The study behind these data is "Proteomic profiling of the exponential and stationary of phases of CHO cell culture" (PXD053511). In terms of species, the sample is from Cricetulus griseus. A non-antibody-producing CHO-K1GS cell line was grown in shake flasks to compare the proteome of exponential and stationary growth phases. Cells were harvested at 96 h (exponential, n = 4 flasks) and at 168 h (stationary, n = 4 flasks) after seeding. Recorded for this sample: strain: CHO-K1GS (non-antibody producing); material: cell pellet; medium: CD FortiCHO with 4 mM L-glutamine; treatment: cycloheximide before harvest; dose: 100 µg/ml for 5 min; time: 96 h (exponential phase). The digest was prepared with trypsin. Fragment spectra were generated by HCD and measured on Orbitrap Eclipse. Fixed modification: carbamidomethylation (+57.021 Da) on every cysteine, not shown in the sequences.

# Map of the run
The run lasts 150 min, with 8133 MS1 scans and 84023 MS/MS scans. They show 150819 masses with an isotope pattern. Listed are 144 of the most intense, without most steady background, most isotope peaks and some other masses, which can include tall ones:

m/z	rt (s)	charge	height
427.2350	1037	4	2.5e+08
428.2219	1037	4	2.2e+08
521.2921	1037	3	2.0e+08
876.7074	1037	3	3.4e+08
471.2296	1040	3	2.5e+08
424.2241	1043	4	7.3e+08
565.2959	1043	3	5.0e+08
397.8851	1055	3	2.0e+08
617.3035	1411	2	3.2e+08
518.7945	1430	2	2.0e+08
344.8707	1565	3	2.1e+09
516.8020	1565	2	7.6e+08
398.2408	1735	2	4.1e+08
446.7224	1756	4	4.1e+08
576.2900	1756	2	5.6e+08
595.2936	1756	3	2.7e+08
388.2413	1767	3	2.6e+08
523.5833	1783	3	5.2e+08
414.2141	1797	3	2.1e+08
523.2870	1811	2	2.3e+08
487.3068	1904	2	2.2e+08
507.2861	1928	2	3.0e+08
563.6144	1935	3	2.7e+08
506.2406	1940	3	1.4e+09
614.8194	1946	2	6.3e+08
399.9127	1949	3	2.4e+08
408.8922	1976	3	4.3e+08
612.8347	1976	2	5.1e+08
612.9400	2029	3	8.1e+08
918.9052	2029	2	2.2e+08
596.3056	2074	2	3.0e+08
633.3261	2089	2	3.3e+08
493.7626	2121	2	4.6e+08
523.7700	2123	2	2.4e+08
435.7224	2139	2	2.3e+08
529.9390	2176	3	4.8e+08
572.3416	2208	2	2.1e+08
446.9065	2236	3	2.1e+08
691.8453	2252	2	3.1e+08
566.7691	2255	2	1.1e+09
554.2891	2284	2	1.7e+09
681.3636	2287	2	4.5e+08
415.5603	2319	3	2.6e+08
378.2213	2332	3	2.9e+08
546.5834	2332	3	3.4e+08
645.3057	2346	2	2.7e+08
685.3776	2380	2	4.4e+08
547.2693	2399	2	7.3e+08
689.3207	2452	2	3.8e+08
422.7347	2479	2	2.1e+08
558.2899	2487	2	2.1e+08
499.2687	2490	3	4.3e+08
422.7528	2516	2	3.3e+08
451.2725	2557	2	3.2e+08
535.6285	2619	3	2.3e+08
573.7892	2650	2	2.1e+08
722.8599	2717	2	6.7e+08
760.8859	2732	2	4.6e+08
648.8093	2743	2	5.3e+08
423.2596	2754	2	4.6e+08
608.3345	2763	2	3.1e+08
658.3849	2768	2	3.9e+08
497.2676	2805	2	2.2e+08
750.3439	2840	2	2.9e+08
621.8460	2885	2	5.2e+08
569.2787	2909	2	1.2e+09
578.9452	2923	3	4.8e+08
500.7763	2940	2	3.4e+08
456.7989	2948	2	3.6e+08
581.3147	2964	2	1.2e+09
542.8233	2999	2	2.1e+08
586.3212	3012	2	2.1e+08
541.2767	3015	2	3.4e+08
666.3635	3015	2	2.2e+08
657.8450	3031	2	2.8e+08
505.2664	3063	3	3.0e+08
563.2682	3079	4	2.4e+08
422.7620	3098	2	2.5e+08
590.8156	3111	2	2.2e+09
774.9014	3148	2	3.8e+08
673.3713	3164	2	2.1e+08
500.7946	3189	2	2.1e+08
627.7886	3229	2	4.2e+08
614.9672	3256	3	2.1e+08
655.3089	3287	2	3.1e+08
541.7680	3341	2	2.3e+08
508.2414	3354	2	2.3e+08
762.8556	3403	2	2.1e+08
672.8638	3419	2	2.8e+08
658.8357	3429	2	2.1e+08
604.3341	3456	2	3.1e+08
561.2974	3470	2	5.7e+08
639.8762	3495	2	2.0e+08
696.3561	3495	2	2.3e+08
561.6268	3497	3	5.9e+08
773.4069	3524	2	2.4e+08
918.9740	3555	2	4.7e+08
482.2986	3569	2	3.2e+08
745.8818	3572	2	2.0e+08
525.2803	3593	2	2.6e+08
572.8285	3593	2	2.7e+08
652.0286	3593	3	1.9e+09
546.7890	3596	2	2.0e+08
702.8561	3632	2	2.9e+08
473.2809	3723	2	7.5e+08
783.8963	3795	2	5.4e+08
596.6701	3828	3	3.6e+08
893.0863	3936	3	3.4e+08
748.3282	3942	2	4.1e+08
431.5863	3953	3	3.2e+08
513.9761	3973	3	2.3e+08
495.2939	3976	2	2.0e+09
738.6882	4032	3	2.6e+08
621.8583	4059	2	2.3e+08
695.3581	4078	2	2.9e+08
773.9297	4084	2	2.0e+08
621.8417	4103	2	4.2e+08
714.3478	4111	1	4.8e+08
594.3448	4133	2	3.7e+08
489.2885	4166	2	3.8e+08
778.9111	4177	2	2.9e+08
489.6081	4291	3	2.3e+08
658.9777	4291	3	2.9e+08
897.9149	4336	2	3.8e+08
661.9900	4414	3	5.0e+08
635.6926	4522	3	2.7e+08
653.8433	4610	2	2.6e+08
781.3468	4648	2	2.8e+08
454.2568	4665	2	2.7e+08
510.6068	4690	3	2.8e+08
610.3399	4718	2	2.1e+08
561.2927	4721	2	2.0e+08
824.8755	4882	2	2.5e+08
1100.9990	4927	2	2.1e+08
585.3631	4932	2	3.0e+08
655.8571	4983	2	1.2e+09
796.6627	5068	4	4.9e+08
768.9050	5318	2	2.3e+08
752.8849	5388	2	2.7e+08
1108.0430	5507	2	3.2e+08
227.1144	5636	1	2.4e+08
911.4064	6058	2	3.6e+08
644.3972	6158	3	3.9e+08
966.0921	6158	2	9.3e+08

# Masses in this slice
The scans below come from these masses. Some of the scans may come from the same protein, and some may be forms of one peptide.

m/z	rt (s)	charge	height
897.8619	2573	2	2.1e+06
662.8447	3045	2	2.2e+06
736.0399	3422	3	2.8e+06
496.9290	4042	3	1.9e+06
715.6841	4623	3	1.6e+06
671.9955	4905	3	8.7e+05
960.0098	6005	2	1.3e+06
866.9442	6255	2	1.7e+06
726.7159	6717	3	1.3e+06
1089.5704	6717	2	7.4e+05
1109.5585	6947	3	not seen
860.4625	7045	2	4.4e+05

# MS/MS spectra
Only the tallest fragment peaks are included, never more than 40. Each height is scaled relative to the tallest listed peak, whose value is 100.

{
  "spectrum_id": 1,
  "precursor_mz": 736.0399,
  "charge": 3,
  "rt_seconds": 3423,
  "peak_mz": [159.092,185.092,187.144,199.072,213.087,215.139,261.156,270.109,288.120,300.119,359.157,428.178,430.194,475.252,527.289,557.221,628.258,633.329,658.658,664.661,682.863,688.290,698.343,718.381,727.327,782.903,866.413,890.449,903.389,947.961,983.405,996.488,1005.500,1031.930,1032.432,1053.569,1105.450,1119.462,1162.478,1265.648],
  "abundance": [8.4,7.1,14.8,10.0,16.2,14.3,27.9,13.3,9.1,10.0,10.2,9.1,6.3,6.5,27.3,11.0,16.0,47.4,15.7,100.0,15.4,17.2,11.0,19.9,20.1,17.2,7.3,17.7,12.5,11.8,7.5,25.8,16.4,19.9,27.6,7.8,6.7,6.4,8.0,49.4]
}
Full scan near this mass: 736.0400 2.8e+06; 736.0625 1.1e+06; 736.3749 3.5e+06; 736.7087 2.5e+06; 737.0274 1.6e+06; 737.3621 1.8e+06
Best candidate: ITPDSQEAVPDLPRPDVDNK (0.99)
Protein: Centromere/kinetochore protein zw10 homolog (Zw10, G3ILM5)
Peak labels: 261.156 -> y2; 475.252 -> y4; 1053.569 -> y9; 527.289 -> y9 2+; 1265.648 -> y11; 633.329 -> y11 2+; 682.863 -> y12 2+; 718.381 -> y13 2+; 782.903 -> y14 2+; 890.449 -> y16 2+; 947.961 -> y17 2+; 996.488 -> y18 2+; 664.661 -> y18 3+; 698.343 -> y19 3+; 215.139 -> b2; 359.157 -> y3-NH3; 187.144 -> a2; 185.092 -> internal PD-CO; 213.087 -> internal PD; 300.119 -> internal PDS; 428.178 -> internal PDSQ; 557.221 -> internal PDSQE; 628.258 -> internal PDSQEA

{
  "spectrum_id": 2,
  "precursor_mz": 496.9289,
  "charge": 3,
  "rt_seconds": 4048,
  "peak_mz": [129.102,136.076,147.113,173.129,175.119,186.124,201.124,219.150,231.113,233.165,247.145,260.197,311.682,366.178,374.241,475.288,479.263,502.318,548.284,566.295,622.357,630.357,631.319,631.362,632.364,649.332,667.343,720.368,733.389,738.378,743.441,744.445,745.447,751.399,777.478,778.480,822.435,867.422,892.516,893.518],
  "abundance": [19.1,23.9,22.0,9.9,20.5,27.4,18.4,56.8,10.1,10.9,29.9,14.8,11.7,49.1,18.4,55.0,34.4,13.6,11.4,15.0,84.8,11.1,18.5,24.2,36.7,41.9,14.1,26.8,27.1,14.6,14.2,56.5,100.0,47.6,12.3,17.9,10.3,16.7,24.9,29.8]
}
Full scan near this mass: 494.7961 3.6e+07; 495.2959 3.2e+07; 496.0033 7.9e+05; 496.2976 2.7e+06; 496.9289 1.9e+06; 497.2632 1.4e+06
Best candidate: DLHISTAEFTNLK (0.99)
Protein: Centromere/kinetochore protein zw10 homolog (Zw10, G3ILM5)
Peak labels: 147.113 -> y1; 260.197 -> y2; 374.241 -> y3; 475.288 -> y4; 622.357 -> y5; 311.682 -> y5 2+; 751.399 -> y6; 822.435 -> y7; 366.178 -> b3; 479.263 -> b4; 566.295 -> b5; 667.343 -> b6; 738.378 -> b7; 867.422 -> b8; 129.102 -> y1-H2O; 733.389 -> y6-H2O; 548.284 -> b5-H2O; 649.332 -> b6-H2O; 720.368 -> b7-H2O; 201.124 -> a2

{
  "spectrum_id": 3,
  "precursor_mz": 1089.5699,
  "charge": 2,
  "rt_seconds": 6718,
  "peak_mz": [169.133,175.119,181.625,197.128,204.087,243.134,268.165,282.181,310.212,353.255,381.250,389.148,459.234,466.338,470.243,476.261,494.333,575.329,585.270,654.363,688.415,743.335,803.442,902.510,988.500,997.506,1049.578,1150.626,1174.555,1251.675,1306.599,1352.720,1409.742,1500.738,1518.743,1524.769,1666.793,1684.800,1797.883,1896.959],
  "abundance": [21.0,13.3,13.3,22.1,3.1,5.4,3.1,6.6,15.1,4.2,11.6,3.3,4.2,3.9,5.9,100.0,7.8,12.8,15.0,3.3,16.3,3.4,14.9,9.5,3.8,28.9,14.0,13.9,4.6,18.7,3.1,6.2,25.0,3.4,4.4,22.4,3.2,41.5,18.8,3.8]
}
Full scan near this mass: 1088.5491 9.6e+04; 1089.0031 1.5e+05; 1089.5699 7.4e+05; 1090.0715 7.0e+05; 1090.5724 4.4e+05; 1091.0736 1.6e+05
Best candidate: LAPVLCDGTTTFVDLVPGFR (0.99)
Protein: Centromere/kinetochore protein zw10 homolog (Zw10, G3ILM5)
Peak labels: 175.119 -> y1; 476.261 -> y4; 575.329 -> y5; 688.415 -> y6; 803.442 -> y7; 902.510 -> y8; 1049.578 -> y9; 1150.626 -> y10; 1251.675 -> y11; 1352.720 -> y12; 1409.742 -> y13; 1524.769 -> y14; 1684.800 -> y15; 1797.883 -> y16; 1896.959 -> y17; 997.506 -> y18 2+; 282.181 -> b3; 381.250 -> b4; 494.333 -> b5; 654.363 -> b6; 459.234 -> y4-NH3; 1666.793 -> y15-H2O; 988.500 -> y18-H2O 2+; 353.255 -> a4; 466.338 -> a5; 169.133 -> internal PV-CO; 197.128 -> internal PV; 268.165 -> internal APV; 310.212 -> internal PVL; 389.148 -> internal LCD; 470.243 -> internal PVLC; 585.270 -> internal PVLCD

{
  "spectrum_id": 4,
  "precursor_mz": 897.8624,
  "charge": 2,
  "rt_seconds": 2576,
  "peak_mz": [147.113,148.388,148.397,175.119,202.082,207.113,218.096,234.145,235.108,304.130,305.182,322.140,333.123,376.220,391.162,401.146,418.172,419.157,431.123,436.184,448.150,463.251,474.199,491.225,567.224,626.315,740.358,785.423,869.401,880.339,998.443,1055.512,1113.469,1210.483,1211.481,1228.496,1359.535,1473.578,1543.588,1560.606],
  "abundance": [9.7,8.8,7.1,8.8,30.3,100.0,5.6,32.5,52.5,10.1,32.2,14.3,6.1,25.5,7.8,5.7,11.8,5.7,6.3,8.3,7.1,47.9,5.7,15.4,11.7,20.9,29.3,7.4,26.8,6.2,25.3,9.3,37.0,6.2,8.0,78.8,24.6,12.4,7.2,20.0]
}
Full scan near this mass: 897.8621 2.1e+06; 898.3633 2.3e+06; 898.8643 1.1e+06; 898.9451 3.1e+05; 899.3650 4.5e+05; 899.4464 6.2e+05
Best candidate: SFSNMDDEENYSAASK (0.99)
Protein: Centromere/kinetochore protein zw10 homolog (Zw10, G3ILM5)
Peak labels: 147.113 -> y1; 234.145 -> y2; 305.182 -> y3; 376.220 -> y4; 463.251 -> y5; 626.315 -> y6; 740.358 -> y7; 869.401 -> y8; 998.443 -> y9; 1113.469 -> y10; 1228.496 -> y11; 1359.535 -> y12; 1473.578 -> y13; 1560.606 -> y14; 235.108 -> b2; 322.140 -> b3; 436.184 -> b4; 567.224 -> b5; 1210.483 -> y11-H2O; 1211.481 -> y11-NH3; 304.130 -> b3-H2O; 418.172 -> b4-H2O; 419.157 -> b4-NH3; 207.113 -> a2; 202.082 -> internal SN; 333.123 -> internal SNM; 448.150 -> internal SNMD

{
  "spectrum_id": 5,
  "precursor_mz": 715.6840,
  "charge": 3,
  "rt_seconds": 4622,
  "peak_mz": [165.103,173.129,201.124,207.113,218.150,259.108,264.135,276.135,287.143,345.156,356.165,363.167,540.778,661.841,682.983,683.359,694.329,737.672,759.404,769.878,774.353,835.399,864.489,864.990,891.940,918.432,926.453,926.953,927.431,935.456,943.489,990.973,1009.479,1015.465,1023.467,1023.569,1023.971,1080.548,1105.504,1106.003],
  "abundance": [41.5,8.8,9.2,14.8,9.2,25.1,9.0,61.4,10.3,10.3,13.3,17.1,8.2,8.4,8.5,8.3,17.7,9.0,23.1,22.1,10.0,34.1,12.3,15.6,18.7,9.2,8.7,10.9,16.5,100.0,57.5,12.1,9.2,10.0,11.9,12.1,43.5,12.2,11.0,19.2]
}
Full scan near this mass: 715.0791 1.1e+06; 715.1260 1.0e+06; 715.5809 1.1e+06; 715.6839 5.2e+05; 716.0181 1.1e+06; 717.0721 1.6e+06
Best candidate: FQSLMTDLEHPSPPEAFAK (0.99)
Protein: Centromere/kinetochore protein zw10 homolog (Zw10, G3ILM5)
Peak labels: 218.150 -> y2; 759.404 -> y7; 943.489 -> y9; 1080.548 -> y10; 540.778 -> y10 2+; 661.841 -> y12 2+; 769.878 -> y14 2+; 835.399 -> y15 2+; 891.940 -> y16 2+; 935.456 -> y17 2+; 276.135 -> b2; 363.167 -> b3; 201.124 -> y2-NH3; 259.108 -> b2-NH3; 345.156 -> b3-H2O; 918.432 -> b8-H2O

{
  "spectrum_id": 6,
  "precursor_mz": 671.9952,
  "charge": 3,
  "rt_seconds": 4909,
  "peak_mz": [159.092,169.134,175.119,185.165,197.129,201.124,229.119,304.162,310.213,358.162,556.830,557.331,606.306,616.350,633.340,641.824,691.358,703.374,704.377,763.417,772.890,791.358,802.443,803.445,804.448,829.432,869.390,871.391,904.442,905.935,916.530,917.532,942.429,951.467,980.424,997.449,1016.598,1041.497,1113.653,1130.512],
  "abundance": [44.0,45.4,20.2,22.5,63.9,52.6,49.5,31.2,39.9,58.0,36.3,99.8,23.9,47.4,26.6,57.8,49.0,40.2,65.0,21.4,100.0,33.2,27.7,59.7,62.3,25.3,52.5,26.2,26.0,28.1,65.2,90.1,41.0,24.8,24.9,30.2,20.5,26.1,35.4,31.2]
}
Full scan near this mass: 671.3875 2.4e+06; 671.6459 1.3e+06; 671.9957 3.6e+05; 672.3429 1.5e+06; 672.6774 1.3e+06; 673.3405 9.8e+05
Best candidate: LQQYEEIIQSTEEFEK (0.90)
Protein: Centromere/kinetochore protein zw10 homolog (Zw10, G3ILM5)
Peak labels: 869.390 -> y7; 997.449 -> y8; 791.358 -> b6; 904.442 -> b7; 980.424 -> y8-NH3; 942.429 -> y15-NH3 2+

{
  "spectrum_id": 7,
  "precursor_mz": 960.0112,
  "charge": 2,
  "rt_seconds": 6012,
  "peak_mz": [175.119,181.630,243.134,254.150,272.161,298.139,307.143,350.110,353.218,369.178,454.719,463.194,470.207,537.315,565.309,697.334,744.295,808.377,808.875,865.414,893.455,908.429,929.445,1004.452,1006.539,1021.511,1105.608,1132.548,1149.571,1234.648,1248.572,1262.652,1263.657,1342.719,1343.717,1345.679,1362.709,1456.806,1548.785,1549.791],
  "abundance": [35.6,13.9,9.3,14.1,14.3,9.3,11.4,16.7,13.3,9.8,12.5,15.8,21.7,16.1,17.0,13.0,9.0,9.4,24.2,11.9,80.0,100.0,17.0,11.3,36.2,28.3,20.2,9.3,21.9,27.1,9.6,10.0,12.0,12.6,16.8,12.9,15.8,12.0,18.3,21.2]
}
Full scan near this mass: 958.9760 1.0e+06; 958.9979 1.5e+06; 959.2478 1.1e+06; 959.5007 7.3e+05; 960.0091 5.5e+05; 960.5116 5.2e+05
Best candidate: LGTVWQEVLPVNIYCK (0.99)
Protein: Centromere/kinetochore protein zw10 homolog (Zw10, G3ILM5)
Peak labels: 307.143 -> y2; 470.207 -> y3; 697.334 -> y5; 893.455 -> y7; 1006.539 -> y8; 1105.608 -> y9; 1234.648 -> y10; 1362.709 -> y11; 1548.785 -> y12; 272.161 -> b3; 1345.679 -> y11-NH3; 254.150 -> b3-H2O; 353.218 -> b4-H2O; 1549.791 -> y12 M+1
Further peaks fit a co-eluting peptide: DQHDTFFLKDPAEALQLPMDYVQR, 3+, precursor 959.80. Ions: 175.119 -> y1; 565.309 -> y4; 744.295 -> b6; 908.429 -> y7; 1004.452 -> b8; 1021.511 -> y8; 1132.548 -> b9; 1149.571 -> y9; 1262.652 -> y10

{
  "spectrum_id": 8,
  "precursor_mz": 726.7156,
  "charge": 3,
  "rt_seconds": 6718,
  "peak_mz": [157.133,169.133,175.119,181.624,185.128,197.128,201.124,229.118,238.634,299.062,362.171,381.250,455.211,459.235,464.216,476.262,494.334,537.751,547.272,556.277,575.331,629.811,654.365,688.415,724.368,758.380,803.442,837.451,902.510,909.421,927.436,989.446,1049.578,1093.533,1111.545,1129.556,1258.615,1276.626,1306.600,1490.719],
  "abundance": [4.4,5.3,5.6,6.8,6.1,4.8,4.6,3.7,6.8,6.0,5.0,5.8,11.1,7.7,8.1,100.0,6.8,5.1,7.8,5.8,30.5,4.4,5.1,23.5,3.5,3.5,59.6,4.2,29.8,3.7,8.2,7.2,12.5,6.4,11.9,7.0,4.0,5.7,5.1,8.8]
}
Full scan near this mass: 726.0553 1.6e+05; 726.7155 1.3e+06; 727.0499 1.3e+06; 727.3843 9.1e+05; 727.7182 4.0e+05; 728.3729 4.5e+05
The same neutral mass as scan 3, at another charge and at about the same time. The peaks in common include that scan's b6, y1, y4, y5, y6, y7, y8 and y9.
Best candidate: LAPVLCDGTTTFVDLVPGFR (0.99)
Protein: Centromere/kinetochore protein zw10 homolog (Zw10, G3ILM5)
Peak labels: 175.119 -> y1; 476.262 -> y4; 238.634 -> y4 2+; 575.331 -> y5; 688.415 -> y6; 803.442 -> y7; 902.510 -> y8; 1049.578 -> y9; 185.128 -> b2; 381.250 -> b4; 494.334 -> b5; 654.365 -> b6; 1129.556 -> b11; 1276.626 -> b12; 1490.719 -> b14; 459.235 -> y4-NH3; 1111.545 -> b11-H2O; 1258.615 -> b12-H2O; 157.133 -> a2; 169.133 -> internal PV-CO; 197.128 -> internal PV; 201.124 -> internal DL-CO; 229.118 -> internal DL; 362.171 -> internal FVD

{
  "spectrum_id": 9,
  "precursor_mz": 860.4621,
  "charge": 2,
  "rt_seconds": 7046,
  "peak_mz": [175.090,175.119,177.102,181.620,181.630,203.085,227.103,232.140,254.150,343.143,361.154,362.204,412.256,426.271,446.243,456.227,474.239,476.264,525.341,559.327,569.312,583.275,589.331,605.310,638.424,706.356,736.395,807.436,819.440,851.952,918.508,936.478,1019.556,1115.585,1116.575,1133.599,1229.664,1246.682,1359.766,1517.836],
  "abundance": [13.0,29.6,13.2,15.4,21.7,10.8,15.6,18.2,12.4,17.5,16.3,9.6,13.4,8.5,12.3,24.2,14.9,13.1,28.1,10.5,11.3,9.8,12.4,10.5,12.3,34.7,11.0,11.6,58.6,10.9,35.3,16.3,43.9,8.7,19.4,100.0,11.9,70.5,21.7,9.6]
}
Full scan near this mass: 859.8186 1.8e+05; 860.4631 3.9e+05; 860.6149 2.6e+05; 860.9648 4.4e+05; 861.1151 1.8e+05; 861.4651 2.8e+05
Best candidate: AMGTLLNTVITEMIGR (0.99)
Protein: Centromere/kinetochore protein zw10 homolog (Zw10, G3ILM5)
Peak labels: 175.119 -> y1; 232.140 -> y2; 476.264 -> y4; 605.310 -> y5; 706.356 -> y6; 819.440 -> y7; 918.508 -> y8; 1019.556 -> y9; 1133.599 -> y10; 1246.682 -> y11; 1359.766 -> y12; 1517.836 -> y14; 203.085 -> b2; 361.154 -> b4; 474.239 -> b5; 1115.585 -> y10-H2O; 1116.575 -> y10-NH3; 1229.664 -> y11-NH3; 343.143 -> b4-H2O; 456.227 -> b5-H2O; 569.312 -> b6-H2O; 175.090 -> a2; 446.243 -> a5; 851.952 -> precursor-NH3 2+

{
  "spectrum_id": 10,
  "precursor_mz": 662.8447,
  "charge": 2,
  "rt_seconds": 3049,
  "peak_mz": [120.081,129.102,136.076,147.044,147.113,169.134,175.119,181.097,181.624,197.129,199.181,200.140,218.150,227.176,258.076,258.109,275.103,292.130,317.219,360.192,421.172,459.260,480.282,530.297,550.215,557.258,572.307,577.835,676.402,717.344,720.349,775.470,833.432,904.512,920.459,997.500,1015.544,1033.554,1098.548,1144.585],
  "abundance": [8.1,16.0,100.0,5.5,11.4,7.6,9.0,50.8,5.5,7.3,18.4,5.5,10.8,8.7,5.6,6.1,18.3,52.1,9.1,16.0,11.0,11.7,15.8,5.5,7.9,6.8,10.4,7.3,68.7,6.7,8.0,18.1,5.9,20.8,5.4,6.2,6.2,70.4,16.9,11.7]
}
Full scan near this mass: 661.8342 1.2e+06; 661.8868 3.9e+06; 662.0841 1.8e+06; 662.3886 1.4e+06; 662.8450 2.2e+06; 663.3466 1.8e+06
Best candidate: YQEEVPVYVAK (0.99)
Protein: Centromere/kinetochore protein zw10 homolog (Zw10, G3ILM5)
Peak labels: 147.113 -> y1; 218.150 -> y2; 317.219 -> y3; 480.282 -> y4; 676.402 -> y6; 775.470 -> y7; 904.512 -> y8; 1033.554 -> y9; 292.130 -> b2; 421.172 -> b3; 550.215 -> b4; 129.102 -> y1-H2O; 200.140 -> y2-H2O; 1015.544 -> y9-H2O; 1144.585 -> y10-NH3; 572.307 -> y10-H2O 2+; 275.103 -> b2-NH3; 169.134 -> internal VP-CO; 197.129 -> internal VP; 258.109 -> internal QE; 360.192 -> internal PVY; 459.260 -> internal VPVY; 530.297 -> internal PVYVA; 136.076 -> imm Y

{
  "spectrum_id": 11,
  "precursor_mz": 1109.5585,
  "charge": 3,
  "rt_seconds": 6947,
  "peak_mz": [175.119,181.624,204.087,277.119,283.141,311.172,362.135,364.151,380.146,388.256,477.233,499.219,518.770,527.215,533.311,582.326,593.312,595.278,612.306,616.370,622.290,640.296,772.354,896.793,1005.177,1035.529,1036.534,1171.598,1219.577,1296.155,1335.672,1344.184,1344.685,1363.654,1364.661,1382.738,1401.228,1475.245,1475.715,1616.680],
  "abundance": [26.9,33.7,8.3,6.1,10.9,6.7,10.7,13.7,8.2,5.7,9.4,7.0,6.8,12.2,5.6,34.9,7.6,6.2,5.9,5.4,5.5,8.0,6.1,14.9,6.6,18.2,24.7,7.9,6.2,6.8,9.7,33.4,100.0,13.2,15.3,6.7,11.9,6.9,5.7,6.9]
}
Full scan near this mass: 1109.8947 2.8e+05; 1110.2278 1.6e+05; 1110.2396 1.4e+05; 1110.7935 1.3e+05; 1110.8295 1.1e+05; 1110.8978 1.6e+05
Best candidate: YSEFLPTMQSAQDLVTQVDKLSNDIDQLK (0.60) / other (0.40)
Protein: Centromere/kinetochore protein zw10 homolog (Zw10, G3ILM5), if the peptide is right
Peak labels: 388.256 -> y3; 616.370 -> y5; 1344.184 -> y24 2+; 380.146 -> b3; 527.215 -> b4; 640.296 -> b5; 1335.672 -> y24-NH3 2+; 362.135 -> b3-H2O; 622.290 -> b5-H2O; 499.219 -> a4; 612.306 -> a5; 364.151 -> internal SEF; 477.233 -> internal SEFL; 1344.685 -> y24 2+ M+1

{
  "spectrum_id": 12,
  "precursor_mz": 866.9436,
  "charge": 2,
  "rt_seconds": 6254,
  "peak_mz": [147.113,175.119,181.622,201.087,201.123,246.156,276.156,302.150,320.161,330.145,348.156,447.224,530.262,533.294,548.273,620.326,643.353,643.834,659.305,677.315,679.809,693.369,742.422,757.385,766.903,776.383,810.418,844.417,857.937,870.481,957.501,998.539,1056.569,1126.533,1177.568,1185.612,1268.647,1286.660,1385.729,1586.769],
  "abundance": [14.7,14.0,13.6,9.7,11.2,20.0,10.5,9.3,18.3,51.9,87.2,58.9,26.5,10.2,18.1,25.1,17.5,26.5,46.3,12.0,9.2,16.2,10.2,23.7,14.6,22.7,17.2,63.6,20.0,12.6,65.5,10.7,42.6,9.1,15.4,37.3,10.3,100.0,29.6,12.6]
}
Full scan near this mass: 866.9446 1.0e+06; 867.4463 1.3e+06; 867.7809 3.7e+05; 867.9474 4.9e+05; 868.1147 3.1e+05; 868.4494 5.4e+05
Best candidate: [+42.0106]-ASFVTEVLSHSGSLEK (0.99)
Protein: Centromere/kinetochore protein zw10 homolog (Zw10, G3ILM5)
Peak labels: 147.113 -> y1; 276.156 -> y2; 533.294 -> y5; 620.326 -> y6; 757.385 -> y7; 844.417 -> y8; 957.501 -> y9; 1056.569 -> y10; 1185.612 -> y11; 1286.660 -> y12; 643.834 -> y12 2+; 1385.729 -> y13; 693.369 -> y13 2+; 766.903 -> y14 2+; 810.418 -> y15 2+; 201.087 -> b2; 348.156 -> b3; 447.224 -> b4; 548.273 -> b5; 677.315 -> b6; 776.383 -> b7; 1586.769 -> b15; 1268.647 -> y12-H2O; 330.145 -> b3-H2O; 530.262 -> b5-H2O; 659.305 -> b6-H2O; 320.161 -> a3; 857.937 -> precursor-H2O 2+; 201.123 -> internal VT
Further peaks fit a co-eluting peptide: DGLTQSDKDTLDSLLQQVASVNPR, 3+, precursor 867.45. Ions: 175.119 -> y1; 643.353 -> y6; 742.422 -> y7; 870.481 -> y8; 998.539 -> y9

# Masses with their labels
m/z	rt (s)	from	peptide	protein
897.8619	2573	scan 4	SFSNMDDEENYSAASK	Zw10
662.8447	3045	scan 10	YQEEVPVYVAK	Zw10
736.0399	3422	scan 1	ITPDSQEAVPDLPRPDVDNK	Zw10
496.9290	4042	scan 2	DLHISTAEFTNLK	Zw10
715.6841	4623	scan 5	FQSLMTDLEHPSPPEAFAK	Zw10
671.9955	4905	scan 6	LQQYEEIIQSTEEFEK	Zw10
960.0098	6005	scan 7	LGTVWQEVLPVNIYCK	Zw10
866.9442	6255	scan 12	[+42.0106]-ASFVTEVLSHSGSLEK	Zw10
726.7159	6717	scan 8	LAPVLCDGTTTFVDLVPGFR	Zw10
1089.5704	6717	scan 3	LAPVLCDGTTTFVDLVPGFR	Zw10
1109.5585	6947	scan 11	YSEFLPTMQSAQDLVTQVDKLSNDIDQLK (uncertain)	Zw10, if the peptide is right
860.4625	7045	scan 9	AMGTLLNTVITEMIGR	Zw10

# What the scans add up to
- Scans 1, 2, 3, 4, 5, 6, 7, 8, 9, 10 and 12: 10 peptides of Centromere/kinetochore protein zw10 homolog (Zw10, G3ILM5). These scans cover residues 2-17, 84-96, 277-295, 358-373, 425-444, 563-582, 609-624, 636-667 and 709-719 of its 779 residues. Scan 11 may belong here too.